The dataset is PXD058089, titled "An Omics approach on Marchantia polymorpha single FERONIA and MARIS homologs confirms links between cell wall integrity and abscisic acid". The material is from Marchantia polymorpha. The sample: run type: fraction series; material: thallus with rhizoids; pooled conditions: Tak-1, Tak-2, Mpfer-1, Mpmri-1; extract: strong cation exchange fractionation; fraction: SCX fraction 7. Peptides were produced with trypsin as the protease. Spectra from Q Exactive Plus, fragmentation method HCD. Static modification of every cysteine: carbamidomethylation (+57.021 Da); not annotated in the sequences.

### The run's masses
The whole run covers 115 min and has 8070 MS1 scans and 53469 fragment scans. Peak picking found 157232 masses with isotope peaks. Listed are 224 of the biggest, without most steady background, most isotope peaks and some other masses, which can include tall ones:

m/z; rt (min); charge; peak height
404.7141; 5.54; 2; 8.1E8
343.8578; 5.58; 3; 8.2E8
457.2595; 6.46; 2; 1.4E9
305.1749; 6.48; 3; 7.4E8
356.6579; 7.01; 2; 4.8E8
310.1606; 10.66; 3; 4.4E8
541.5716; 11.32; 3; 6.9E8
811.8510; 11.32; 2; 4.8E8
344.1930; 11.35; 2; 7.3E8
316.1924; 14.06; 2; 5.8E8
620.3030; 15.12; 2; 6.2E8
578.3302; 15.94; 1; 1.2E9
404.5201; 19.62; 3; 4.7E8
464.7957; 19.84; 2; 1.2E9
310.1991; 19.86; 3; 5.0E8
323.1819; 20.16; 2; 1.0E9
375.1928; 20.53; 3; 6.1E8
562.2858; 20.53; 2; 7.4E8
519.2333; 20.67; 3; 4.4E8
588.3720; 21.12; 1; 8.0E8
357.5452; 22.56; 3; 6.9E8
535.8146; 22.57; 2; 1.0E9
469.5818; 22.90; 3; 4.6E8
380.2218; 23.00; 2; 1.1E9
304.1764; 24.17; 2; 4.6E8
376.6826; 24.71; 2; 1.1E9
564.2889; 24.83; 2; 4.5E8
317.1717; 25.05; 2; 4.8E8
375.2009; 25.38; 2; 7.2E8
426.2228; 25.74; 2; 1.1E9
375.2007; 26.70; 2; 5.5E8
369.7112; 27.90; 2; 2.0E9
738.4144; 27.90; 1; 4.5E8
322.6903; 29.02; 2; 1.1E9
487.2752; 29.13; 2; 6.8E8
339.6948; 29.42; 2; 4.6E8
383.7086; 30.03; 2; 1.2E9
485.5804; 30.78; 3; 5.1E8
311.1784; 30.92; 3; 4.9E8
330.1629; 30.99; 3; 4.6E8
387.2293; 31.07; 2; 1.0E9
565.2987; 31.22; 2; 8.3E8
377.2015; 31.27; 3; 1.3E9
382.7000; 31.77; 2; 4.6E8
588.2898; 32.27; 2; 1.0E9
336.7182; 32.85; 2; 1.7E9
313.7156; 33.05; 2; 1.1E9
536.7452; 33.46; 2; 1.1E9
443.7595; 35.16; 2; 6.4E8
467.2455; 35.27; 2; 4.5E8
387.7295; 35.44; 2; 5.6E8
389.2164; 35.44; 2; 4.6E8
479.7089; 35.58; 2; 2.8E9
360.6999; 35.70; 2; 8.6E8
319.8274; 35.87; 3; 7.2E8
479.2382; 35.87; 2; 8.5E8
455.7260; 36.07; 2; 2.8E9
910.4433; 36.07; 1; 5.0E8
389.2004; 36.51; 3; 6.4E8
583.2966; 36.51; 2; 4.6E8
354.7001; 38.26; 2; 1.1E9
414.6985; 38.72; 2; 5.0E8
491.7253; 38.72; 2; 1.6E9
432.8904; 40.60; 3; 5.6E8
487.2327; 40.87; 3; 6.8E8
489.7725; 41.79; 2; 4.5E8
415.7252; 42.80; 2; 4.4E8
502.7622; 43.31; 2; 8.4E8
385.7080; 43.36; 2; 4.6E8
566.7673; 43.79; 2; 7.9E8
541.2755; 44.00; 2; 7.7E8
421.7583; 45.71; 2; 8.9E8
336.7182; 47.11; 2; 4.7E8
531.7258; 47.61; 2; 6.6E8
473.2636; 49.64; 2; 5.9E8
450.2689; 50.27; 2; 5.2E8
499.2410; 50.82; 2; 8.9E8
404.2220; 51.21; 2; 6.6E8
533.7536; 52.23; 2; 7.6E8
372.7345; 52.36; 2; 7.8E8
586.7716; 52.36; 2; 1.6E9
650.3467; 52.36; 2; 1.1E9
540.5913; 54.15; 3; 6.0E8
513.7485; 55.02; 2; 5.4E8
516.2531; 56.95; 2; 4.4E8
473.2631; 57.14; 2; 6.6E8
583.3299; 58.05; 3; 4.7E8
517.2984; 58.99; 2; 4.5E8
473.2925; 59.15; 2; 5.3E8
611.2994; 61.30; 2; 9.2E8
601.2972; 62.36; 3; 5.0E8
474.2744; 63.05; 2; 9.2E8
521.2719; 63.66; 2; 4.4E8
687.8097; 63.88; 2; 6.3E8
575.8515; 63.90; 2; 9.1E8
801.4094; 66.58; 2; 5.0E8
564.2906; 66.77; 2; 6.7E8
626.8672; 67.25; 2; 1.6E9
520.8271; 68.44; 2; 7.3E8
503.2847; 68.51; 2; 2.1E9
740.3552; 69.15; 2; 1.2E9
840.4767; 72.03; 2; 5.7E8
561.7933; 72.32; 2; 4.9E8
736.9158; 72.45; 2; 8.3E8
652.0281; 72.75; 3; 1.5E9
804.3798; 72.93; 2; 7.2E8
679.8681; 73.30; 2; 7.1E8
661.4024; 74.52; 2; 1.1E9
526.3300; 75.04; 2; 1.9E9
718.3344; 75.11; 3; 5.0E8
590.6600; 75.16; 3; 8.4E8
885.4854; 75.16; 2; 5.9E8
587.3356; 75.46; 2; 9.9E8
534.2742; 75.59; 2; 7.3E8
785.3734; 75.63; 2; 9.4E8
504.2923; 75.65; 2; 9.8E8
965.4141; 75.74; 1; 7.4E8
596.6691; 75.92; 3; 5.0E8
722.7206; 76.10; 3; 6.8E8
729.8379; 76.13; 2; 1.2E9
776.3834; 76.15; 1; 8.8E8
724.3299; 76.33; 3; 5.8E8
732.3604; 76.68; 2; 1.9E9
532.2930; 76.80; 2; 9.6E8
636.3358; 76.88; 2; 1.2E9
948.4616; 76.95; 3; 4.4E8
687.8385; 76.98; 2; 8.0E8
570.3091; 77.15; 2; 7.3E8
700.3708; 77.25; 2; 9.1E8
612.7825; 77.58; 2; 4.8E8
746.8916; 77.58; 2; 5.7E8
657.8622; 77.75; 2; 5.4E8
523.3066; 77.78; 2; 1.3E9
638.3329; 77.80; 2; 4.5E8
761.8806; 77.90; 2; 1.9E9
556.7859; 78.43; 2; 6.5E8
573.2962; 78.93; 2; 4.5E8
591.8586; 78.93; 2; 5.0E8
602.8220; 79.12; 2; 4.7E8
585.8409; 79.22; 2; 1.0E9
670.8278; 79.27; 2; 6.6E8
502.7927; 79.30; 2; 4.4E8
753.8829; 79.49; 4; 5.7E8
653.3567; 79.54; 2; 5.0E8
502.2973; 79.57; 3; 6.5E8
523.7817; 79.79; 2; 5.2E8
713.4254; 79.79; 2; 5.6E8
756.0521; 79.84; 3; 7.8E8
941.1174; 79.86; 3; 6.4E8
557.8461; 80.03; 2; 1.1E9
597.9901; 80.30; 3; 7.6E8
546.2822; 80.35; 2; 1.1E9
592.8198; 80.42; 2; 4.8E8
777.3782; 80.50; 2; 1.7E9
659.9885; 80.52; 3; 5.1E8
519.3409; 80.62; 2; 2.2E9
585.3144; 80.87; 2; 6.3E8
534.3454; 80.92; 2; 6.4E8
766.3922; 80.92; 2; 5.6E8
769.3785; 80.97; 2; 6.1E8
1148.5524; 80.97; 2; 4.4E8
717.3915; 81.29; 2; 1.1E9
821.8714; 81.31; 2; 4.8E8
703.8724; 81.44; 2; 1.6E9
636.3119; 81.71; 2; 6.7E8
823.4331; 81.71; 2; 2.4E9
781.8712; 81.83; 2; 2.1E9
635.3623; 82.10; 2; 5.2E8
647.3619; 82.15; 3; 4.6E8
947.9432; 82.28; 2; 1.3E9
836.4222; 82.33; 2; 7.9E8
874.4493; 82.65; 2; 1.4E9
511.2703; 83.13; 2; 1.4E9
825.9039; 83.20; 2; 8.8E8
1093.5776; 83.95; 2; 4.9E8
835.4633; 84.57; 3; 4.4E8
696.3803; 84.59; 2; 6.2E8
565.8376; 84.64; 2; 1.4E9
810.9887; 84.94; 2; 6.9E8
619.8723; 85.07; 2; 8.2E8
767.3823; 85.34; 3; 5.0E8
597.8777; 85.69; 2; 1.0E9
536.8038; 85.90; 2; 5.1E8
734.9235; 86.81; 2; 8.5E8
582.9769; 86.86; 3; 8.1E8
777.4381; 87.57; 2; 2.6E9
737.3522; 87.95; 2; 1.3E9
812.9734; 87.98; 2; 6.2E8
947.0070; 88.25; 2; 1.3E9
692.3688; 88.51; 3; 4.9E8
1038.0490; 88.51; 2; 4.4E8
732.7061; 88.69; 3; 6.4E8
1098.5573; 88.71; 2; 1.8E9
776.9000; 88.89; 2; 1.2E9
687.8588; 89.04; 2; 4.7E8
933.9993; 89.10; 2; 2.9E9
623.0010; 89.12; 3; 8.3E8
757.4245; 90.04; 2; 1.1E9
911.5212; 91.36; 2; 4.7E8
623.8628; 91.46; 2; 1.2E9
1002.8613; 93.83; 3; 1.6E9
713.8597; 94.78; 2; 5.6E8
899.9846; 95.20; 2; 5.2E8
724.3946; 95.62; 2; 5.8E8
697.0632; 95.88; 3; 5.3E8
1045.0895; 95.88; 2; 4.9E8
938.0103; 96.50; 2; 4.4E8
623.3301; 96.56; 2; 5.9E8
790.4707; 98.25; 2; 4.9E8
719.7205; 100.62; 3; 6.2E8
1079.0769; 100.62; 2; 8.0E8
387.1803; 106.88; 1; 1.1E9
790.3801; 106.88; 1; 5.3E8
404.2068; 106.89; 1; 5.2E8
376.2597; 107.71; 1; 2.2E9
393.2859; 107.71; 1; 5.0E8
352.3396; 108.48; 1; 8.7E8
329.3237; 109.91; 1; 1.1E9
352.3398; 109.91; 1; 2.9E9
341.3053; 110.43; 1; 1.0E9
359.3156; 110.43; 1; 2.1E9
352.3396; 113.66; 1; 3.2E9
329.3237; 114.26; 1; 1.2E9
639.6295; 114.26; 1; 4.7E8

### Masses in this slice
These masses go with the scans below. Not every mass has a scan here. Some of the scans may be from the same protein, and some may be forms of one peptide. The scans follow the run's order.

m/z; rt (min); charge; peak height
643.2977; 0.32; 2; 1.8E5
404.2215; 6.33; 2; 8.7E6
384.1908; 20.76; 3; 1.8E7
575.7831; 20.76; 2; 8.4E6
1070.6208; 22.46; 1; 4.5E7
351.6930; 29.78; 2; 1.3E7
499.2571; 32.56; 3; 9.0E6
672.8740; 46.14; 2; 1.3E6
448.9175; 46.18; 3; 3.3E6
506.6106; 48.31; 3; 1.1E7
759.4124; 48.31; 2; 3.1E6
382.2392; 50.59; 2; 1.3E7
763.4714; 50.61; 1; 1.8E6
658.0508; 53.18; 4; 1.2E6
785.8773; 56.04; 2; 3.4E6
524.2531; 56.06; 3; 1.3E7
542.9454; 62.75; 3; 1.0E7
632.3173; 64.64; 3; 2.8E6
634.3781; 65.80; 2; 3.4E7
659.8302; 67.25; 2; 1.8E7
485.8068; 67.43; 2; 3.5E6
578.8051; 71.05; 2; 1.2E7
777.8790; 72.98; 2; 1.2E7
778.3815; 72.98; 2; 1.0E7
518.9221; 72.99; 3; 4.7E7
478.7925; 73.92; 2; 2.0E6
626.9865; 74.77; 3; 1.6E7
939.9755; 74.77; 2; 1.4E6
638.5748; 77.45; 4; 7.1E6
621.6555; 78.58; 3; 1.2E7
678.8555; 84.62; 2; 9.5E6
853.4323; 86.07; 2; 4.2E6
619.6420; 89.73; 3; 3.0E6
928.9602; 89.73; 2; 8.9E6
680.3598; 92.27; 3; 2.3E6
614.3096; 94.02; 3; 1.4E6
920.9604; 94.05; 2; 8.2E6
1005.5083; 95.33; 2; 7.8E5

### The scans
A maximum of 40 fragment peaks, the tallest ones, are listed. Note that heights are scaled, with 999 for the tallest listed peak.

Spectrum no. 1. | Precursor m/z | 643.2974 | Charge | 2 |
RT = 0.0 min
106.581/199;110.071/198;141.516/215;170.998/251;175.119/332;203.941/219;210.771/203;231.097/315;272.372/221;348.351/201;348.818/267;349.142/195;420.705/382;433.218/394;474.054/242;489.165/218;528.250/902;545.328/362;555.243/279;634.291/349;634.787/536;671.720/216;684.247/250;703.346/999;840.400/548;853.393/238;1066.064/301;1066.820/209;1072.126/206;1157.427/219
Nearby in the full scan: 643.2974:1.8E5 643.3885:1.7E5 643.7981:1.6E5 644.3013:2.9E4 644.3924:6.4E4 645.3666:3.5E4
Possible sequences:
1. TESQHGNVGGSGR	probable
Source protein: Uncharacterized protein (AXG93_3005s1260, A0A176WLE2)
Fragment assignments: 703.35 = y8, 528.25 = y11^2, 840.40 = y9, 634.79 = prec-17^2, 433.22 = y5, 420.71 = y9^2, 634.29 = prec-18^2, 175.12 = y1, 231.10 = b2, 110.07 = imm. H

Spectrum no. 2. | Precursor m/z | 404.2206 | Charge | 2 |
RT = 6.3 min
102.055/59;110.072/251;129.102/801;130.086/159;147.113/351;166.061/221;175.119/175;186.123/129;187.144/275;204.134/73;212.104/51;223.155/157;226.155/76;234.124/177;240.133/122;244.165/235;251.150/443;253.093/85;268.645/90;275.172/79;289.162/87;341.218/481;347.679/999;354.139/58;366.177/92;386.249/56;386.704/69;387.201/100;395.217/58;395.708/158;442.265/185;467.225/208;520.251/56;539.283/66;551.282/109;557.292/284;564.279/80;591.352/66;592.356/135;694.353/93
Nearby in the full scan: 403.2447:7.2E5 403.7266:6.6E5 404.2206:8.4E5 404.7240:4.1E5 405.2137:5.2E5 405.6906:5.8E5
Possible sequences:
1. LHDTPPK	confident
Source protein: Uncharacterized protein (AXG93_1865s1270, A0A176WGR3)
Fragment assignments: 347.68 = y6^2, 129.10 = y1-18, 341.22 = y3, 251.15 = b2, 147.11 = y1, 557.29 = y5, 110.07 = imm. H, 244.17 = y2, 467.23 = b4, 442.27 = y4, 130.09 = y1-17, 395.71 = prec-17^2, 223.16 = a2, 694.35 = y6, 366.18 = b3, 253.09 = internal-HD, 564.28 = b5, 226.16 = y2-18, 539.28 = y5-18, 354.14 = internal-HDT, 395.22 = prec-18^2

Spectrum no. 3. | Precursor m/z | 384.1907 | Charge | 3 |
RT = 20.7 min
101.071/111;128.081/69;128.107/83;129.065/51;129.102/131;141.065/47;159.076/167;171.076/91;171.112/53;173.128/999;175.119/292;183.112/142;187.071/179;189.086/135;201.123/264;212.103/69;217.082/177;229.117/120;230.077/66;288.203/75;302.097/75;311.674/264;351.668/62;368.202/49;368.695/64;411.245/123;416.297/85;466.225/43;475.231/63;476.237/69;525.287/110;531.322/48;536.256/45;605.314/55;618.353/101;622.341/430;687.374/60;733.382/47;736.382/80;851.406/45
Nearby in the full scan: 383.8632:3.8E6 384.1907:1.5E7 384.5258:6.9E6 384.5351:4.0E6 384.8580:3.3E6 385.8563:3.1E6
Possible sequences:
1. LDADNPNVHR	confident
Source protein: Uncharacterized protein (AXG93_1865s1270, A0A176WGR3)
Fragment assignments: 622.34 = y5, 175.12 = y1, 201.12 = a2, 311.67 = y5^2, 411.25 = y3, 229.12 = b2, 525.29 = y4, 736.38 = y6, 302.10 = internal-DAD, 368.70 = y6^2, 605.31 = y5-17, 851.41 = y7

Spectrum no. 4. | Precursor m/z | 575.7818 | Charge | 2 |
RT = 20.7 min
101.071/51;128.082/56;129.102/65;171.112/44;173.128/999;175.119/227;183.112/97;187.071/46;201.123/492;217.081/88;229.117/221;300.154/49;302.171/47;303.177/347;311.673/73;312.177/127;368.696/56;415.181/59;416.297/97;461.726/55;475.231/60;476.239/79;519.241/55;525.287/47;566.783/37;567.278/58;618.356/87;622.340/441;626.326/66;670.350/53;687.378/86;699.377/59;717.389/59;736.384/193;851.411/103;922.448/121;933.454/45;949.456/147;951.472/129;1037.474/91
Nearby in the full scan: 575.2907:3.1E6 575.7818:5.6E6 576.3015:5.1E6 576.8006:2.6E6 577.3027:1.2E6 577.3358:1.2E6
The same neutral mass as scan 3, in a different charge state and at about the same time. Shared peaks include scan 3's b2, y1, y4, y5, y5^2, y6, y6^2 and y7.
Possible sequences:
1. LDADNPNVHR	confident
Source protein: Uncharacterized protein (AXG93_1865s1270, A0A176WGR3)
Fragment assignments: 201.12 = a2, 622.34 = y5, 175.12 = y1, 229.12 = b2, 736.38 = y6, 312.18 = y2, 922.45 = y8, 851.41 = y7, 1037.47 = y9, 311.67 = y5^2, 415.18 = b4, 368.70 = y6^2, 461.73 = y8^2, 519.24 = y9^2, 300.15 = b3, 525.29 = y4, 187.07 = internal-DA

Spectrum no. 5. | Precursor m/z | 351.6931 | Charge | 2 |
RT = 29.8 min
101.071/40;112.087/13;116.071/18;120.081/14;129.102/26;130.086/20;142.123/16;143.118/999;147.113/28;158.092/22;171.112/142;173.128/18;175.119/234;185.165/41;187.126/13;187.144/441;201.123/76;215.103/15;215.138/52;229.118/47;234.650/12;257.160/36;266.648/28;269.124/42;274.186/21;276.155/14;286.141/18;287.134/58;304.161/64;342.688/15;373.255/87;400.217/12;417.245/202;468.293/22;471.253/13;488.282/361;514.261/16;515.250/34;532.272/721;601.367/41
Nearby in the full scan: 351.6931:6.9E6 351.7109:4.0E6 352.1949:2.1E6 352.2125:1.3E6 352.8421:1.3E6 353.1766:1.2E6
Possible sequences:
1. GLDQAAK	unlikely
Source protein: Uncharacterized protein (AXG93_412s1070, A0A176VMS3), if the peptide is right
Fragment assignments: 143.12 = a2, 532.27 = y5, 417.25 = y4, 171.11 = b2, 201.12 = y2-17, 229.12 = internal-LD, 101.07 = imm. Q, 515.25 = y5-17, 147.11 = y1, 129.10 = y1-18, 130.09 = y1-17, 286.14 = b3, 514.26 = y5-18, 342.69 = prec-18^2, 400.22 = y4-17

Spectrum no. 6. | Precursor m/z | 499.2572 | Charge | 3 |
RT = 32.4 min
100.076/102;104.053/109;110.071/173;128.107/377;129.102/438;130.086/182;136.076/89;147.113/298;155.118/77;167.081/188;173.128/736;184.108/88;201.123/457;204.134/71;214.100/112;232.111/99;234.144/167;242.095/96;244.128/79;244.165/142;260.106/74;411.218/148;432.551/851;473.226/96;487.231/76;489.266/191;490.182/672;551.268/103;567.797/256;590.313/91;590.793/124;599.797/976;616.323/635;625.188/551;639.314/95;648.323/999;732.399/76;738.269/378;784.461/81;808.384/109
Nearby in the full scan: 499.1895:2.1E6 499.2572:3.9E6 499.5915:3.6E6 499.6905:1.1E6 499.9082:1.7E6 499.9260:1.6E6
Possible sequences:
1. VTPPGVHAM(+15.99)TPSASK	confident
Source protein: Dipeptidylpeptidase IV N-terminal domain-containing protein (Mp_4g00210, A0AAF6B4S6)
Fragment assignments: 648.32 = y13^2, 599.80 = y12^2, 432.55 = y13^3, 173.13 = a2, 616.32 = y13-64^2, 201.12 = b2, 129.10 = y1-18, 147.11 = y1, 567.80 = y12-64^2, 489.27 = y5, 130.09 = y1-17, 110.07 = imm. H, 234.14 = y2, 590.79 = y12-18^2, 104.05 = imm. M, 808.38 = y8, 551.27 = y11^2, 473.23 = y9^2, 639.31 = y13-18^2, 590.31 = y6

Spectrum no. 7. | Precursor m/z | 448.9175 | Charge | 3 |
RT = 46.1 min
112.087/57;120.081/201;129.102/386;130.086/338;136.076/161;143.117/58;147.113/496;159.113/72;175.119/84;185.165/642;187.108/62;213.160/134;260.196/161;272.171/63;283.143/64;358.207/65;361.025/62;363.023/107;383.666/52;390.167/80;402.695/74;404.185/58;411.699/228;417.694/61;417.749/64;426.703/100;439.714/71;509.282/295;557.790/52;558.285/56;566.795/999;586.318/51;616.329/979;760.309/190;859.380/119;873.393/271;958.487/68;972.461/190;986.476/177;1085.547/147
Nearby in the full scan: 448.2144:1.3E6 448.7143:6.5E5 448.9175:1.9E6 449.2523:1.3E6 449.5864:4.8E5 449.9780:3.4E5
Possible sequences:
1. IVDTEREELLK	confident
Source protein: CID domain-containing protein (MARPO_0131s0010, A0A2R6W844)
Fragment assignments: 566.80 = y9^2, 616.33 = y10^2, 185.17 = a2, 147.11 = y1, 129.10 = y1-18, 130.09 = y1-17, 509.28 = y8^2, 972.46 = b8, 260.20 = y2, 1085.55 = b9, 213.16 = b2, 112.09 = imm. R-17, 557.79 = y9-18^2

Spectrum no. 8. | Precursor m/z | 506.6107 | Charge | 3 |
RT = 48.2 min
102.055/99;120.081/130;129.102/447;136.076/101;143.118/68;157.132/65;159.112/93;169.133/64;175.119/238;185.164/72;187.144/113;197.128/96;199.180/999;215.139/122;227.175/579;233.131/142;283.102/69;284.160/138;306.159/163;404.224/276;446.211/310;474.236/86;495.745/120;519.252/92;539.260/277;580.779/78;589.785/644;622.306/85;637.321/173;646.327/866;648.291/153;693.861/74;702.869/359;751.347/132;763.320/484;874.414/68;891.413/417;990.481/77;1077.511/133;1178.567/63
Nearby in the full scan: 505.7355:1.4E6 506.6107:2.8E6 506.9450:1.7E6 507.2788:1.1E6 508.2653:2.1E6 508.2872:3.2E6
Possible sequences:
1. ILLTSVKDEDAASR	confident
Source protein: Uncharacterized protein (AXG93_1865s1270, A0A176WGR3)
Fragment assignments: 199.18 = a2, 646.33 = y12^2, 589.79 = y11^2, 227.18 = b2, 763.32 = y7, 891.41 = y8, 702.87 = y13^2, 446.21 = y8^2, 539.26 = y10^2, 404.22 = y4, 175.12 = y1, 637.32 = y12-18^2, 648.29 = y6, 1077.51 = y10, 215.14 = internal-LT, 495.75 = y9^2, 187.14 = internal-LT-28, 102.06 = imm. E, 197.13 = internal-LT-18, 519.25 = y5, 580.78 = y11-18^2, 990.48 = y9, 693.86 = y13-18^2, 1178.57 = y11

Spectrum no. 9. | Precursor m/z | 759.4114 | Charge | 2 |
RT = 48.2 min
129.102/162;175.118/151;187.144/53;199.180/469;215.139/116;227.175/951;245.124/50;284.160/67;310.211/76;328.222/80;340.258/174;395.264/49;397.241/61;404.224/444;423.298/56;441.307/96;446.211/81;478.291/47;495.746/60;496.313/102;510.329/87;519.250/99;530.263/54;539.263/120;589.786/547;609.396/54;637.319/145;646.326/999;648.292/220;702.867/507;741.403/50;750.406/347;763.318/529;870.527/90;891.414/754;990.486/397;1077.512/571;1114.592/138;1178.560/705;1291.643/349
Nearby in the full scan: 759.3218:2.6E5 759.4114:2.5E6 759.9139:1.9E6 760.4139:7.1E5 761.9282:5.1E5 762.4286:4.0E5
The same neutral mass as scan 8, at another charge and at about the same time. The peaks in common include that scan's y9, y9^2, y10, y10^2, y11, y11^2, y12^2 and y13^2.
Possible sequences:
1. ILLTSVKDEDAASR	confident
Source protein: Uncharacterized protein (AXG93_1865s1270, A0A176WGR3)
Fragment assignments: 646.33 = y12^2, 227.18 = b2, 891.41 = y8, 1178.56 = y11, 1077.51 = y10, 589.79 = y11^2, 763.32 = y7, 702.87 = y13^2, 199.18 = a2, 404.22 = y4, 990.49 = y9, 1291.64 = y12, 750.41 = prec-18^2, 648.29 = y6, 340.26 = b3, 175.12 = y1, 637.32 = y12-18^2, 1114.59 = b10, 539.26 = y10^2, 215.14 = internal-LT, 519.25 = y5, 441.31 = b4, 870.53 = b8, 510.33 = b5-18, 446.21 = y8^2, 328.22 = internal-LLT, 310.21 = internal-LLT-18, 495.75 = y9^2, 423.30 = b4-18, 609.40 = b6-18, 187.14 = internal-LT-28, 245.12 = y2-17

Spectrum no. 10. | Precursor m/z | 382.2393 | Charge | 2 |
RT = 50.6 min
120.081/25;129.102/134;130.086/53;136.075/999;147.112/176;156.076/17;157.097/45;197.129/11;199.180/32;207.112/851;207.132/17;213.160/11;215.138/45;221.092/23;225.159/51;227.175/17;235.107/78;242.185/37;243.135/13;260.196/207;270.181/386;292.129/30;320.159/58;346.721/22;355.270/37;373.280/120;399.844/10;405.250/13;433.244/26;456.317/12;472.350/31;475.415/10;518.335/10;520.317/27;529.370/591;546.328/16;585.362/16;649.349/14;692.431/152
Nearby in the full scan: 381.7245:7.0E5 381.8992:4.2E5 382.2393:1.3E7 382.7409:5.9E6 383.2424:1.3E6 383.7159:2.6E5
Possible sequences:
1. AYGVLLK	confident
Source protein: Uncharacterized protein (Mp_3g24700, A0AAF6B4F7)
Fragment assignments: 136.08 = imm. Y, 207.11 = a2, 529.37 = y5, 270.18 = internal-GVL, 260.20 = y2, 147.11 = y1, 692.43 = y6, 129.10 = y1-18, 373.28 = y3, 235.11 = b2, 320.16 = internal-YGV, 130.09 = y1-17, 157.10 = internal-GV, 242.19 = y2-18, 355.27 = y3-18, 199.18 = internal-LL-28, 472.35 = y4, 292.13 = b3, 433.24 = internal-YGVL, 221.09 = internal-YG, 346.72 = y6^2, 227.18 = internal-LL, 213.16 = internal-VL

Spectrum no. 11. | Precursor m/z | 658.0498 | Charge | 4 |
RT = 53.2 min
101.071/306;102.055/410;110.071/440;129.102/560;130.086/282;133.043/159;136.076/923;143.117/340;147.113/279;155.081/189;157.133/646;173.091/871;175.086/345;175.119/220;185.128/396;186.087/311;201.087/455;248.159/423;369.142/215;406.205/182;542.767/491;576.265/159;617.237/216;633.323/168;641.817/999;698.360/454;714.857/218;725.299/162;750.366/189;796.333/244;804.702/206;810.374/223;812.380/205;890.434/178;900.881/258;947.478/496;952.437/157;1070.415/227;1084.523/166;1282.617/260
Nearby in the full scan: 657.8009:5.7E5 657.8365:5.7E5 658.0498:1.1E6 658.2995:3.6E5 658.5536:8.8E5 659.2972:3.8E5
Possible sequences:
1. AEQCHVACNYLPTHGPTTVDETK via the M+1 peak	confident
Source protein: Uncharacterized protein (AXG93_3005s1260, A0A176WLE2)
Fragment assignments: 641.82 = y12^2, 136.08 = imm. Y, 173.09 = a2, 129.10 = y1-18, 947.48 = y9, 542.77 = y10^2, 201.09 = b2, 698.36 = y13^2, 110.07 = imm. H, 248.16 = y2, 102.06 = imm. E, 101.07 = imm. Q, 130.09 = y1-17, 147.11 = y1, 1282.62 = y12, 796.33 = b7, 1070.42 = b9, 617.24 = b10^2, 155.08 = internal-GP, 890.43 = y8, 1084.52 = y10, 725.30 = b6, 133.04 = imm. C(cam), 952.44 = y17^2

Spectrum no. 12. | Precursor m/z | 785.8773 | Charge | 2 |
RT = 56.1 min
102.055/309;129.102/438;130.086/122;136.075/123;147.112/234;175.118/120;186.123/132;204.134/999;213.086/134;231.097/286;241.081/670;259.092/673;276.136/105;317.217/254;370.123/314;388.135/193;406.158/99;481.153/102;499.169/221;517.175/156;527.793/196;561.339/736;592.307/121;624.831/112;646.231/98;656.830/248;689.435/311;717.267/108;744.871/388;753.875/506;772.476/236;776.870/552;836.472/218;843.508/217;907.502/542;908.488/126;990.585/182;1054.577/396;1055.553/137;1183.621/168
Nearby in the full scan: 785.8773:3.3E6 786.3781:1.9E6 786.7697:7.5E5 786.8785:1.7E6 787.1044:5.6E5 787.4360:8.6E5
Possible sequences:
1. EEEEFAM(+15.99)KPFIGK	confident
Source protein: 30S ribosomal protein S3, chloroplastic (AXG93_2930s1060, A0A176VRR6)
Fragment assignments: 204.13 = y2, 561.34 = y5, 259.09 = b2, 241.08 = b2-18, 776.87 = prec-18^2, 907.50 = y8, 753.88 = prec-64^2, 129.10 = y1-18, 1054.58 = y9, 370.12 = b3-18, 689.44 = y6, 102.06 = a1, 231.10 = a2, 317.22 = y3, 656.83 = y11^2, 147.11 = y1, 499.17 = b4-18, 836.47 = y7, 843.51 = y8-64, 527.79 = y9^2, 388.14 = b3, 1183.62 = y10, 517.18 = b4, 186.12 = y2-18, 130.09 = y1-17, 592.31 = y10^2, 624.83 = y11-64^2, 717.27 = b6-18, 276.14 = internal-M(+15.99)K, 406.16 = internal-EEF, 646.23 = b5-18

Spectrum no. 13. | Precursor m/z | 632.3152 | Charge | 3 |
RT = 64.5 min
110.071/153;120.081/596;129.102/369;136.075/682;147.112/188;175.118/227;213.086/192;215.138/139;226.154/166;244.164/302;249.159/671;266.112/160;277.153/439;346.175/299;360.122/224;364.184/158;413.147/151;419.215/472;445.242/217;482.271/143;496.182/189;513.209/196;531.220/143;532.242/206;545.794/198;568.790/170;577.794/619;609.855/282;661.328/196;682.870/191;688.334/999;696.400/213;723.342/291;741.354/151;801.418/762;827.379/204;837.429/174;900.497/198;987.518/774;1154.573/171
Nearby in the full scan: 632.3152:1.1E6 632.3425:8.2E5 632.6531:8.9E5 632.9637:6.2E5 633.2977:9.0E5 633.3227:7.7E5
Possible sequences:
1. QGPM(+15.99)TPLPDM(+15.99)VTIHTPK	probable
Source protein: 30S ribosomal protein S3, chloroplastic (AXG93_2930s1060, A0A176VRR6)
Fragment assignments: 577.79 = y10^2, 129.10 = y1-18, 244.16 = y2, 723.34 = b7-18, 360.12 = internal-PDM(+15.99), 696.40 = y6, 545.79 = y10-64^2, 513.21 = b5-18, 147.11 = y1, 1154.57 = y10, 568.79 = y10-18^2, 226.15 = y2-18, 266.11 = b3-17, 110.07 = imm. H, 413.15 = b4-17, 741.35 = b7, 482.27 = y4, 531.22 = b5
Another precursor seems to contribute: YLSVIGVENNR [z=2] - 175.12 = y1, 277.15 = b2, 364.18 = b3, 532.24 = y4, 688.33 = y6, 801.42 = y7, 987.52 = y9

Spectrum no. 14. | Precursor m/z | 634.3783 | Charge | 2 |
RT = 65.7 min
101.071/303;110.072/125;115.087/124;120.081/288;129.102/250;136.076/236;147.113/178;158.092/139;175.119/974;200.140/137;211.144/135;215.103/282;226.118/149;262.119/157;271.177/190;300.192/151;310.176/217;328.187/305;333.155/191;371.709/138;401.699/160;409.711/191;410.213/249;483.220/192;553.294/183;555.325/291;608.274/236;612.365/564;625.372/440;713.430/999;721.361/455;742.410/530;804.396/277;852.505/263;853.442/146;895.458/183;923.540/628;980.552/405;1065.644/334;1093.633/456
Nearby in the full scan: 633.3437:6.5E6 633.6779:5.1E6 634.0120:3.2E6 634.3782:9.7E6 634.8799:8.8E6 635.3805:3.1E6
Possible sequences:
1. (+42.01)-ATIARPVTGALR	confident
Source protein: Uncharacterized protein (Mp_3g24700, A0AAF6B4F7)
Fragment assignments: 713.43 = y7, 175.12 = y1, 923.54 = y9-17, 1093.63 = b11, 625.37 = prec-18^2, 980.55 = b10, 1065.64 = a11, 328.19 = b3, 555.33 = b5, 215.10 = b2, 310.18 = b3-18, 271.18 = y2-17, 300.19 = a3, 158.09 = y1-17

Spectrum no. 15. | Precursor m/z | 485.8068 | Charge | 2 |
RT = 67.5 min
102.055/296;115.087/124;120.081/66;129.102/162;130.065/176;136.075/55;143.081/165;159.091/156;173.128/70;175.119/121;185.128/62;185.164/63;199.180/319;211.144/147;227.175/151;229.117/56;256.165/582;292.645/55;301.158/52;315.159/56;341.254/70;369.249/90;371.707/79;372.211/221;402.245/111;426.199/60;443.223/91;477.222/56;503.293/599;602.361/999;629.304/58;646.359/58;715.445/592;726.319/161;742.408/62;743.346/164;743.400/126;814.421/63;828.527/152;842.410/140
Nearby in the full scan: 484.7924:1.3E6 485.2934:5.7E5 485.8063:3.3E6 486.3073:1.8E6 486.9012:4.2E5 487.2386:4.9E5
Possible sequences:
1. AALLVTLNR	confident
Source protein: Uncharacterized protein (AXG93_1865s1270, A0A176WGR3)
Fragment assignments: 602.36 = y5, 503.29 = y4, 715.45 = y6, 256.17 = b3, 199.18 = internal-LL-28, 143.08 = b2, 828.53 = y7, 227.18 = internal-LL, 115.09 = a2, 175.12 = y1, 402.25 = y3, 369.25 = b4, 341.25 = a4, 185.13 = internal-AL

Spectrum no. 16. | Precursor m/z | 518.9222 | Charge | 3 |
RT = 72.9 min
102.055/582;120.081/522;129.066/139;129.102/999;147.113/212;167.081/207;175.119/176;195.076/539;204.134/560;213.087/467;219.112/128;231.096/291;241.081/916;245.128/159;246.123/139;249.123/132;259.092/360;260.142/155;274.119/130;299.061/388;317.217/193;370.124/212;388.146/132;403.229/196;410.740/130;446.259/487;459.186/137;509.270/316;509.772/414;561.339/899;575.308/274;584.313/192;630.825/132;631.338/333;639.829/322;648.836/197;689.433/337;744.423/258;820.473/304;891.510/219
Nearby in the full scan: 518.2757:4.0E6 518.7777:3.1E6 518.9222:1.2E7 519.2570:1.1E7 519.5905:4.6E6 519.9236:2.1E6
Compared with scan 12, the neutral mass is about 16.00 Da lighter. The peaks in common include that scan's b2, y1, y2, y3, y5 and y6. Moved by the same mass, divided by the ion's charge: that scan's y7 to 820.47, y8 to 891.51, y10^2 to 584.31, y11^2 to 648.84.
Possible sequences:
1. EEEEFAMKPFIGK	confident
Source protein: 30S ribosomal protein S3, chloroplastic (AXG93_2930s1060, A0A176VRR6)
Fragment assignments: 129.10 = y1-18, 241.08 = b2-18, 561.34 = y5, 102.06 = a1, 204.13 = y2, 120.08 = imm. F, 446.26 = y8^2, 259.09 = b2, 689.43 = y6, 639.83 = y11-18^2, 820.47 = y7, 231.10 = a2, 575.31 = y10-18^2, 891.51 = y8, 370.12 = b3-18, 147.11 = y1, 648.84 = y11^2, 317.22 = y3, 584.31 = y10^2, 245.13 = internal-PF, 260.14 = internal-MK, 410.74 = y7^2, 219.11 = internal-FA

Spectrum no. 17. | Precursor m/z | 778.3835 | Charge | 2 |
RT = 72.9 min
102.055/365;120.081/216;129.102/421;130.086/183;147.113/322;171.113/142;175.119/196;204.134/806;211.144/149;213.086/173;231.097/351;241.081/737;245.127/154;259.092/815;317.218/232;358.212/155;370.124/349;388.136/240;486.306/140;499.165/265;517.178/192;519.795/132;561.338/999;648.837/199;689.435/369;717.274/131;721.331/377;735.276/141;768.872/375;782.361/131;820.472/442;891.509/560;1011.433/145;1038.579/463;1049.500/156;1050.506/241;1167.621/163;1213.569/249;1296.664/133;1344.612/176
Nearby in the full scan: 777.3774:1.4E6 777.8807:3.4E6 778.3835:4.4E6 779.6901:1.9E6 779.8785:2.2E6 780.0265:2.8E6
Possible sequences:
1. EEEEFAMKPFIGK via the M+1 peak	confident
Source protein: 30S ribosomal protein S3, chloroplastic (AXG93_2930s1060, A0A176VRR6)
Fragment assignments: 561.34 = y5, 259.09 = b2, 204.13 = y2, 241.08 = b2-18, 891.51 = y8, 1038.58 = y9, 820.47 = y7, 129.10 = y1-18, 768.87 = prec-18^2, 689.44 = y6, 102.06 = a1, 231.10 = a2, 370.12 = b3-18, 147.11 = y1, 499.17 = b4-18, 388.14 = b3, 317.22 = y3, 120.08 = imm. F, 648.84 = y11^2, 517.18 = b4, 130.09 = y1-17, 1167.62 = y10, 358.21 = internal-PFI, 245.13 = internal-PF, 171.11 = internal-IG, 735.28 = b6, 486.31 = internal-KPFI, 1296.66 = y11, 519.80 = y9^2, 717.27 = b6-18

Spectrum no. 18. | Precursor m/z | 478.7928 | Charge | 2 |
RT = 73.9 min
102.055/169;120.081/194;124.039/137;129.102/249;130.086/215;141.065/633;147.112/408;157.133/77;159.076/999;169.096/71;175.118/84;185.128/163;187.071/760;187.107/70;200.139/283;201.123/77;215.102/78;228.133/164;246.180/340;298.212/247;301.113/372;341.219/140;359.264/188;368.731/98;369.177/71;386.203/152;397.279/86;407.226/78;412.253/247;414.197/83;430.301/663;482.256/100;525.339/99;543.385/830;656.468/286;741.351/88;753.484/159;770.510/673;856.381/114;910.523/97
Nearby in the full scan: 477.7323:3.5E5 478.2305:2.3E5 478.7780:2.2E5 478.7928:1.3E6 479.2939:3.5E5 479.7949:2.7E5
Possible sequences:
1. GENLIALVK	confident
Source protein: Uncharacterized protein (AXG93_412s1070, A0A176VMS3)
Fragment assignments: 159.08 = a2, 543.39 = y5, 187.07 = b2, 770.51 = y7, 430.30 = y4, 147.11 = y1, 301.11 = b3, 246.18 = y2, 656.47 = y6, 200.14 = internal-NL-28, 129.10 = y1-18, 412.25 = internal-NLIA, 298.21 = internal-LIA, 130.09 = y1-17, 359.26 = y3, 102.06 = imm. E, 228.13 = internal-NL, 185.13 = internal-IA, 753.48 = y7-17, 386.20 = a4, 341.22 = internal-NLI, 397.28 = internal-IALV, 414.20 = b4, 157.13 = internal-IA-28

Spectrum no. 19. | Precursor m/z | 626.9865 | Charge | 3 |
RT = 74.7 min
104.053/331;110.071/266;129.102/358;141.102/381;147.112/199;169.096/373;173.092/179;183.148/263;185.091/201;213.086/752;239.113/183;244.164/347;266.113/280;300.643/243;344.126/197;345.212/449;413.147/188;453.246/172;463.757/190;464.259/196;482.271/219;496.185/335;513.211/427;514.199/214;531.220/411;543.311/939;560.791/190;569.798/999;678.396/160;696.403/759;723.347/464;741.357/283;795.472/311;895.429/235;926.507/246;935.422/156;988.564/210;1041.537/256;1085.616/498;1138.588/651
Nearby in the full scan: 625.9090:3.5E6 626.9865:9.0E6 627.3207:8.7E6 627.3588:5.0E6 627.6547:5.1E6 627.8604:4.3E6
Relative to scan 13, the neutral mass is about 15.99 Da lighter. Shared peaks include scan 13's b5, b7, y1, y2, y4 and y6. Moved by the same mass, divided by the ion's charge: scan 13's y10 to 1138.59, y10^2 to 569.80.
Possible sequences:
1. QGPM(+15.99)TPLPDMVTIHTPK	confident
Source protein: 30S ribosomal protein S3, chloroplastic (AXG93_2930s1060, A0A176VRR6)
Fragment assignments: 569.80 = y10^2, 696.40 = y6, 213.09 = internal-PD, 1138.59 = y10, 723.35 = b7-18, 345.21 = y3, 513.21 = b5-18, 531.22 = b5, 129.10 = y1-18, 244.16 = y2, 104.05 = imm. M, 795.47 = y7, 741.36 = b7, 266.11 = b3-17, 110.07 = imm. H, 1041.54 = y9, 926.51 = y8, 482.27 = y4, 514.20 = b5-17, 185.09 = internal-PD-28, 147.11 = y1, 344.13 = internal-PDM, 464.26 = y4-18, 560.79 = y10-18^2, 463.76 = y8^2, 413.15 = b4-17, 239.11 = internal-HT, 453.25 = internal-TIHT, 678.40 = y6-18, 935.42 = b9-18

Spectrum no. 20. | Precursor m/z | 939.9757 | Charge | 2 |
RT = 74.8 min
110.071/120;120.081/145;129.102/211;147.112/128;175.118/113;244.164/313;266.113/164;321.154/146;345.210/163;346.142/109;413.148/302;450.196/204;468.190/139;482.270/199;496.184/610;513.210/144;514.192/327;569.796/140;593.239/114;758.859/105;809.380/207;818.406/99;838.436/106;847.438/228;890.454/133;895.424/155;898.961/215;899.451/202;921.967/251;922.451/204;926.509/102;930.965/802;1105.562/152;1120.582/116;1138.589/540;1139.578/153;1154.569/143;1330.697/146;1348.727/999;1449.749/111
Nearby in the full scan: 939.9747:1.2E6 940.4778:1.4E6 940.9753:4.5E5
Same neutral mass as scan 19, in a different charge state and at about the same time. Recurring here: scan 19's y1, y2, y3, y4, y8, y10 and y10^2.
Possible sequences:
1. QGPM(+15.99)TPLPDMVTIHTPK	confident
Source protein: 30S ribosomal protein S3, chloroplastic (AXG93_2930s1060, A0A176VRR6)
Fragment assignments: 1348.73 = y12, 930.97 = prec-18^2, 1138.59 = y10, 514.19 = b5-17, 244.16 = y2, 413.15 = b4-17, 847.44 = y15^2, 129.10 = y1-18, 809.38 = b15-18^2, 482.27 = y4, 266.11 = b3-17, 345.21 = y3, 1330.70 = y12-18, 513.21 = b5-18, 569.80 = y10^2, 147.11 = y1, 110.07 = imm. H, 1120.58 = y10-18, 1449.75 = y13, 346.14 = internal-PM(+15.99)T, 838.44 = y15-18^2, 758.86 = b14-18^2, 926.51 = y8, 818.41 = b15^2

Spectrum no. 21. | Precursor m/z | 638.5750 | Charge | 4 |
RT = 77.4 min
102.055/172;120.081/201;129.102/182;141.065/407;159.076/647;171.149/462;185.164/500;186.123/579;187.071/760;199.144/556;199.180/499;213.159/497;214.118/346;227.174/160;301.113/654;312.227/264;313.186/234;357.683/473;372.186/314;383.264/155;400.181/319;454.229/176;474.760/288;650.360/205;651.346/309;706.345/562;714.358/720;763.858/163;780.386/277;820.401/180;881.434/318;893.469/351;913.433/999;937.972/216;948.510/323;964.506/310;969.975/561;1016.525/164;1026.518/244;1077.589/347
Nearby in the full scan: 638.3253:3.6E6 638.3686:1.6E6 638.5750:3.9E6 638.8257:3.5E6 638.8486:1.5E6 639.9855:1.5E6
Possible sequences:
1. GENVVLIGELDPDKDELPSHM(+15.99)VK via the M+1 peak	probable
Source protein: U6 snRNA-associated Sm-like protein LSm1 (LSM1, A0AAF6BC52)
Fragment assignments: 913.43 = y16^2, 187.07 = b2, 714.36 = y6, 301.11 = b3, 159.08 = a2, 186.12 = internal-NV-28, 706.35 = y12^2, 969.98 = y17^2, 199.14 = internal-VV, 185.16 = internal-VL-28, 199.18 = internal-LI-28, 213.16 = internal-VL, 357.68 = y6^2, 171.15 = internal-VV-28, 893.47 = b9-18, 214.12 = internal-NV, 400.18 = b4, 881.43 = y16-64^2, 372.19 = a4, 312.23 = internal-VVL, 1026.52 = y18^2, 313.19 = internal-NVV, 937.97 = y17-64^2, 650.36 = y6-64, 129.10 = y1-18, 820.40 = y14^2, 102.06 = imm. E, 763.86 = y13^2, 227.17 = internal-LI, 383.26 = internal-VLIG

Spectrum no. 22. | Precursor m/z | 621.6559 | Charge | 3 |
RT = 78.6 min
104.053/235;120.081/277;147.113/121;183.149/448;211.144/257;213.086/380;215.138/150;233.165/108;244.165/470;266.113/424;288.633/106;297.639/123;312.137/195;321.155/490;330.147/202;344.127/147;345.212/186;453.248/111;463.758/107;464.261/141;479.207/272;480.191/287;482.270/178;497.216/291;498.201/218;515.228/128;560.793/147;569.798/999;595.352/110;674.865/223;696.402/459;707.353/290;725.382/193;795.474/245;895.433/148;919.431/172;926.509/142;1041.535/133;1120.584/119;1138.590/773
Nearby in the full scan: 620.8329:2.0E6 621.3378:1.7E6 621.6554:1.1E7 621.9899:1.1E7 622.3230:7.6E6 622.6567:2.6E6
Relative to scan 20, the neutral mass is about 15.99 Da lighter. Shared peaks include scan 20's y1, y2, y3, y4, y8, y10 and y10^2.
Possible sequences:
1. QGPMTPLPDMVTIHTPK	confident
Source protein: 30S ribosomal protein S3, chloroplastic (AXG93_2930s1060, A0A176VRR6)
Fragment assignments: 569.80 = y10^2, 1138.59 = y10, 244.17 = y2, 696.40 = y6, 183.15 = internal-PL-28, 266.11 = b3-17, 213.09 = internal-PD, 497.22 = b5-18, 707.35 = b7-18, 211.14 = internal-PL, 795.47 = y7, 104.05 = imm. M, 674.87 = y12^2, 498.20 = b5-17, 330.15 = internal-PMT, 312.14 = internal-PMT-18, 345.21 = y3, 482.27 = y4, 919.43 = b9-18, 215.14 = internal-TI, 344.13 = internal-PDM, 560.79 = y10-18^2, 926.51 = y8, 464.26 = y4-18, 1041.54 = y9, 515.23 = b5, 147.11 = y1, 1120.58 = y10-18, 595.35 = y5, 463.76 = y8^2

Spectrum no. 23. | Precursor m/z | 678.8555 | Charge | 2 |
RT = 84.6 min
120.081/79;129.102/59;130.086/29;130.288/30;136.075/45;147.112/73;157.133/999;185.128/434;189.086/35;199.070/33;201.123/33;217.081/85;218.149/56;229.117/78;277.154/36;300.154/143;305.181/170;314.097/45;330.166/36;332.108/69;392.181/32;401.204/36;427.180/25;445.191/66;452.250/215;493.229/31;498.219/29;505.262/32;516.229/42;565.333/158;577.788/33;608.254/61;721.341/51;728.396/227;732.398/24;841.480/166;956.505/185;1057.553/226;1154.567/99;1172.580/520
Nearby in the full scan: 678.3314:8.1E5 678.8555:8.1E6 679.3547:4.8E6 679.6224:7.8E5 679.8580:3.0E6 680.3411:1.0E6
Possible sequences:
1. ALDTDLYLFSAK	confident
Source protein: Dipeptidylpeptidase IV N-terminal domain-containing protein (Mp_4g00210, A0AAF6B4S6)
Fragment assignments: 157.13 = a2, 1172.58 = y10, 185.13 = b2, 728.40 = y6, 1057.55 = y9, 452.25 = y4, 956.51 = y8, 305.18 = y3, 841.48 = y7, 565.33 = y5, 300.15 = b3, 1154.57 = y10-18, 217.08 = internal-DT, 120.08 = imm. F, 229.12 = internal-LD, 147.11 = y1, 332.11 = internal-DTD, 445.19 = internal-LDTD, 129.10 = y1-18, 218.15 = y2, 136.08 = imm. Y, 314.10 = internal-DTD-18, 516.23 = b5, 277.15 = internal-LY, 401.20 = b4, 330.17 = internal-LDT, 189.09 = internal-DT-28, 577.79 = y10-18^2, 201.12 = y2-17, 199.07 = internal-DT-18, 505.26 = internal-DLYL, 392.18 = internal-DLY, 493.23 = internal-TDLY, 498.22 = b5-18, 130.09 = y1-17

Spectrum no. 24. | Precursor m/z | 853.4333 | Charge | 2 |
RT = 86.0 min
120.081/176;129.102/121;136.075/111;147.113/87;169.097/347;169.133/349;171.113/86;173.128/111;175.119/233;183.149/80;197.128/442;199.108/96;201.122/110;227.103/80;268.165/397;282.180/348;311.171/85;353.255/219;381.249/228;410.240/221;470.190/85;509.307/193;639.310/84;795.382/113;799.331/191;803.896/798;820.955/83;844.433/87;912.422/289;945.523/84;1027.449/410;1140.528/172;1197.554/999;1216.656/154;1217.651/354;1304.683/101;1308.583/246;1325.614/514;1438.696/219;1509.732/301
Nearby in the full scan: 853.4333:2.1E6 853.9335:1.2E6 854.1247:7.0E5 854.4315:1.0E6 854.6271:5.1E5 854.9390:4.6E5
Possible sequences:
1. VPALQGLDLCFSTER	confident
Source protein: Peptidase A1 domain-containing protein (AXG93_4280s1230, A0A176WNB7)
Fragment assignments: 1197.55 = y10, 803.90 = y14^2, 1325.61 = y11, 197.13 = b2, 1027.45 = y8, 268.17 = b3, 169.13 = a2, 282.18 = internal-PAL, 169.10 = internal-PA, 1509.73 = y13, 912.42 = y7, 1308.58 = y11-17, 175.12 = y1, 381.25 = b4, 410.24 = internal-PALQ, 353.26 = a4, 1438.70 = y12, 509.31 = b5, 799.33 = y6, 120.08 = imm. F, 1140.53 = y9, 795.38 = y14-17^2, 844.43 = prec-18^2, 171.11 = internal-GL, 639.31 = y5

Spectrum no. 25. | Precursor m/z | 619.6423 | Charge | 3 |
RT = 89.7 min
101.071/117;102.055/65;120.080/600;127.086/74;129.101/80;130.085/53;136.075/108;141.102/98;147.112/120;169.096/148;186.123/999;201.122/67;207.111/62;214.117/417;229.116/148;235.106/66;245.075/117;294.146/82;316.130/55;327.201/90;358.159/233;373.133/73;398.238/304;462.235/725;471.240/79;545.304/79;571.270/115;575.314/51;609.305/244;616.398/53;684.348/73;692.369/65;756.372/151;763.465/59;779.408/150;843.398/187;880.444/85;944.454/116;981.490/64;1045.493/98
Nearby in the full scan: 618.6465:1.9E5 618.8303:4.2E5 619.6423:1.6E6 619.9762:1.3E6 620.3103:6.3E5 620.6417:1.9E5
Possible sequences:
1. NVLDELQTTSFFPAM(+15.99)K	confident
Source protein: Uncharacterized protein (Mp_3g24700, A0AAF6B4F7)
Fragment assignments: 186.12 = a2, 462.24 = y4, 120.08 = imm. F, 214.12 = b2, 398.24 = y4-64, 609.31 = y5, 358.16 = internal-LDE, 843.40 = y7, 756.37 = y6, 779.41 = y7-64, 169.10 = internal-PA, 229.12 = internal-LD, 147.11 = y1, 245.08 = internal-DE, 101.07 = imm. Q, 944.45 = y8, 571.27 = b5, 141.10 = internal-PA-28, 1045.49 = y9, 327.20 = b3, 294.15 = y2, 129.10 = y1-18, 545.30 = y5-64, 471.24 = internal-LDEL, 684.35 = b6, 201.12 = internal-LD-28, 235.11 = internal-SF, 692.37 = y6-64, 102.06 = imm. E, 207.11 = internal-SF-28, 316.13 = internal-PAM(+15.99), 130.09 = y1-17

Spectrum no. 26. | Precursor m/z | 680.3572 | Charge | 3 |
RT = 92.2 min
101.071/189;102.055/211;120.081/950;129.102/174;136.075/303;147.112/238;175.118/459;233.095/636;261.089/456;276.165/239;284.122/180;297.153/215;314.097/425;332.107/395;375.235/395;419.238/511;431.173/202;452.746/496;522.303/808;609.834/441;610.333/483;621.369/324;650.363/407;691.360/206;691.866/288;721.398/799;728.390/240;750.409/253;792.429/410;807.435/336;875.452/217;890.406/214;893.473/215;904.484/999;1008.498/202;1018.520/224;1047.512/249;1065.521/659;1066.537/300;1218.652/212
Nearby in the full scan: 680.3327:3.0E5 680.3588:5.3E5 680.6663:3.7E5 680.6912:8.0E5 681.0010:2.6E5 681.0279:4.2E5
Possible sequences:
1. AGLTSGGLAFVGDTAAQFVTR	confident
Source protein: Uncharacterized protein (AXG93_4242s1190, A0A176VVQ8)
Fragment assignments: 120.08 = imm. F, 522.30 = y4, 721.40 = y6, 1065.52 = y10, 175.12 = y1, 792.43 = y7, 650.36 = y5, 375.24 = y3, 691.87 = y13^2, 1047.51 = y10-18, 728.39 = b9, 276.17 = y2, 875.45 = b10, 893.47 = y8, 1008.50 = y9, 101.07 = a2

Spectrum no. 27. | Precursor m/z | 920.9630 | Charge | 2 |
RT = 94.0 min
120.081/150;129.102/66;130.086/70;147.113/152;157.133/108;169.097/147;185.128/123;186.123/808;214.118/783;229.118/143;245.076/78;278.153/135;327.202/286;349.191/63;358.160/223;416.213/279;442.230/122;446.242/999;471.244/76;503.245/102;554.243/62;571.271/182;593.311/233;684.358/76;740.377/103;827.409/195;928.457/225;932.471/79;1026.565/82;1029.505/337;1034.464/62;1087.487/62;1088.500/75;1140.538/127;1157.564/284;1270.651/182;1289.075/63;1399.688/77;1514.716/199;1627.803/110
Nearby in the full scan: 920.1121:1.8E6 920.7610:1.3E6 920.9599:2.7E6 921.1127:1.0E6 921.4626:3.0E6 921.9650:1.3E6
Relative to scan 25, the neutral mass is about 15.99 Da lighter. The peaks in common include scan 25's b2, b3, b5, b6 and y1. Moved by the same mass: that scan's y2 to 278.15, y4 to 446.24, y5 to 593.31, y6 to 740.38, y7 to 827.41.
Possible sequences:
1. NVLDELQTTSFFPAMK	confident
Source protein: Uncharacterized protein (Mp_3g24700, A0AAF6B4F7)
Fragment assignments: 446.24 = y4, 186.12 = a2, 214.12 = b2, 1029.51 = y9, 327.20 = b3, 1157.56 = y10, 593.31 = y5, 928.46 = y8, 358.16 = internal-LDE, 1514.72 = y13, 827.41 = y7, 571.27 = b5, 1270.65 = y11, 147.11 = y1, 120.08 = imm. F, 169.10 = internal-PA, 229.12 = internal-LD, 278.15 = y2, 1140.54 = y10-17, 442.23 = b4, 1627.80 = y14, 740.38 = y6, 245.08 = internal-DE, 1399.69 = y12, 471.24 = internal-LDEL, 684.36 = b6, 130.09 = y1-17, 129.10 = y1-18, 349.19 = y3, 554.24 = b5-17

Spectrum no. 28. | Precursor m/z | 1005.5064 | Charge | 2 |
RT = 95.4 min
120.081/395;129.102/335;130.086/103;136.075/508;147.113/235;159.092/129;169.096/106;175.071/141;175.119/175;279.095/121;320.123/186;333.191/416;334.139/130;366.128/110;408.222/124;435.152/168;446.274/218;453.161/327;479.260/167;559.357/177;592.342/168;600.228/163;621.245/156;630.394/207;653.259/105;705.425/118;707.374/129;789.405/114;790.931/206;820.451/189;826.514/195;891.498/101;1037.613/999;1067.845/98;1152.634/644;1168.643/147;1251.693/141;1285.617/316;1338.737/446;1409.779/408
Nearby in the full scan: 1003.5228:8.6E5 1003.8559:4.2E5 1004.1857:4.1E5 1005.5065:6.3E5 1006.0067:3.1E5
Possible sequences:
1. SSYDFASVDPNPVALIWK via the M+1 peak	confident
Source protein: Uncharacterized protein (AXG93_412s1070, A0A176VMS3)
Fragment assignments: 1037.61 = y9, 1152.63 = y10, 136.08 = imm. Y, 1338.74 = y12, 333.19 = y2, 1409.78 = y13, 120.08 = imm. F, 129.10 = y1-18, 453.16 = b4, 147.11 = y1, 446.27 = y3, 630.39 = y5, 826.51 = y7, 320.12 = b3-18, 559.36 = y4, 435.15 = b4-18, 592.34 = internal-PNPVAL, 479.26 = internal-PNPVA, 600.23 = b5, 175.07 = b2, 1251.69 = y11, 334.14 = internal-DFA, 159.09 = imm. W, 408.22 = internal-PNPV, 279.10 = internal-YD, 366.13 = internal-SYD, 653.26 = b6-18, 130.09 = y1-17

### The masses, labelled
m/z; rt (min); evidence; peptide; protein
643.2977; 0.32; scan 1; TESQHGNVGGSGR; Uncharacterized protein (A0A176WLE2)
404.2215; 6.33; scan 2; LHDTPPK; Uncharacterized protein (A0A176WGR3)
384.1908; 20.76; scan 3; LDADNPNVHR; Uncharacterized protein (A0A176WGR3)
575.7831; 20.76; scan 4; LDADNPNVHR; Uncharacterized protein (A0A176WGR3)
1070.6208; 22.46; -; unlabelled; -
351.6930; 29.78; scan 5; GLDQAAK (only a guess); Uncharacterized protein (A0A176VMS3), if the peptide is right
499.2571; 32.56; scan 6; VTPPGVHAM(+15.99)TPSASK; Dipeptidylpeptidase IV N-terminal domain-containing protein (A0AAF6B4S6)
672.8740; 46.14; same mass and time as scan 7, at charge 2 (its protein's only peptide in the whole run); IVDTEREELLK; CID domain-containing protein (A0A2R6W844) (rests on one peptide)
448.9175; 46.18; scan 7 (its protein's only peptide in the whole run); IVDTEREELLK; CID domain-containing protein (A0A2R6W844) (rests on one peptide)
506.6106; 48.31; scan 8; ILLTSVKDEDAASR; Uncharacterized protein (A0A176WGR3)
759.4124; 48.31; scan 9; ILLTSVKDEDAASR; Uncharacterized protein (A0A176WGR3)
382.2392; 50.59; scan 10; AYGVLLK; Uncharacterized protein (A0AAF6B4F7)
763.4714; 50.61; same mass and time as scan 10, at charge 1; AYGVLLK; Uncharacterized protein (A0AAF6B4F7)
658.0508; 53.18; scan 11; AEQCHVACNYLPTHGPTTVDETK via the M+1 peak; Uncharacterized protein (A0A176WLE2)
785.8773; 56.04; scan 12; EEEEFAM(+15.99)KPFIGK; 30S ribosomal protein S3, chloroplastic (A0A176VRR6)
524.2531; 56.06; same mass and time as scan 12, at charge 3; EEEEFAM(+15.99)KPFIGK; 30S ribosomal protein S3, chloroplastic (A0A176VRR6)
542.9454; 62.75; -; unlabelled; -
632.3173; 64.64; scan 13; QGPM(+15.99)TPLPDM(+15.99)VTIHTPK; 30S ribosomal protein S3, chloroplastic (A0A176VRR6)
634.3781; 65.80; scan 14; (+42.01)-ATIARPVTGALR; Uncharacterized protein (A0AAF6B4F7)
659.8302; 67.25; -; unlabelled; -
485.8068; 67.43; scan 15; AALLVTLNR; Uncharacterized protein (A0A176WGR3)
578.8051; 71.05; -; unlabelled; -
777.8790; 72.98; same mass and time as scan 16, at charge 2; EEEEFAMKPFIGK; 30S ribosomal protein S3, chloroplastic (A0A176VRR6)
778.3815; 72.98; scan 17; EEEEFAMKPFIGK via the M+1 peak; 30S ribosomal protein S3, chloroplastic (A0A176VRR6)
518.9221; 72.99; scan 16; EEEEFAMKPFIGK; 30S ribosomal protein S3, chloroplastic (A0A176VRR6)
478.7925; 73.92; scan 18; GENLIALVK; Uncharacterized protein (A0A176VMS3)
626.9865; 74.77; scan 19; QGPM(+15.99)TPLPDMVTIHTPK; 30S ribosomal protein S3, chloroplastic (A0A176VRR6)
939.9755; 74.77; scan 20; QGPM(+15.99)TPLPDMVTIHTPK; 30S ribosomal protein S3, chloroplastic (A0A176VRR6)
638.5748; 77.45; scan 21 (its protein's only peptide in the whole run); GENVVLIGELDPDKDELPSHM(+15.99)VK via the M+1 peak; LSM1 (rests on one peptide)
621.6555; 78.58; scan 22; QGPMTPLPDMVTIHTPK; 30S ribosomal protein S3, chloroplastic (A0A176VRR6)
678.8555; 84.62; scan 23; ALDTDLYLFSAK; Dipeptidylpeptidase IV N-terminal domain-containing protein (A0AAF6B4S6)
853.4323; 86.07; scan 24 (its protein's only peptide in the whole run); VPALQGLDLCFSTER; Peptidase A1 domain-containing protein (A0A176WNB7) (rests on one peptide)
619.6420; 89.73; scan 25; NVLDELQTTSFFPAM(+15.99)K; Uncharacterized protein (A0AAF6B4F7)
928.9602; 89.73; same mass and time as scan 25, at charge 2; NVLDELQTTSFFPAM(+15.99)K; Uncharacterized protein (A0AAF6B4F7)
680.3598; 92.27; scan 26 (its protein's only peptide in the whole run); AGLTSGGLAFVGDTAAQFVTR; Uncharacterized protein (A0A176VVQ8) (rests on one peptide)
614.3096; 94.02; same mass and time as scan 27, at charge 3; NVLDELQTTSFFPAMK; Uncharacterized protein (A0AAF6B4F7)
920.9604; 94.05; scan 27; NVLDELQTTSFFPAMK; Uncharacterized protein (A0AAF6B4F7)
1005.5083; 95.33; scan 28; SSYDFASVDPNPVALIWK via the M+1 peak; Uncharacterized protein (A0A176VMS3)

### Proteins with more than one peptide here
- Scans 1 and 11: 2 peptides of Uncharacterized protein (AXG93_3005s1260, A0A176WLE2). These scans cover residues 38-50 and 166-188 of its 602 residues.
- Scans 2, 3, 4, 8, 9 and 15: 4 peptides of Uncharacterized protein (AXG93_1865s1270, A0A176WGR3). These scans cover residues 297-305, 641-647, 775-784 and 898-911 of its 952 residues.
- Scans 6 and 23: 2 peptides of Dipeptidylpeptidase IV N-terminal domain-containing protein (Mp_4g00210, A0AAF6B4S6). These scans cover residues 332-343 and 403-417 of its 796 residues.
- Scans 10, 14, 25 and 27: 3 peptides of Uncharacterized protein (Mp_3g24700, A0AAF6B4F7). These scans cover residues 2-13, 120-126 and 208-223 of its 286 residues.
- Scans 12, 13, 16, 17, 19, 20 and 22: 2 peptides of 30S ribosomal protein S3, chloroplastic (AXG93_2930s1060, A0A176VRR6). These scans cover residues 226-255 of its 260 residues.
- Scans 18 and 28: 2 peptides of Uncharacterized protein (AXG93_412s1070, A0A176VMS3). These scans cover residues 352-360 and 698-715 of its 903 residues. Scan 5 may belong here too.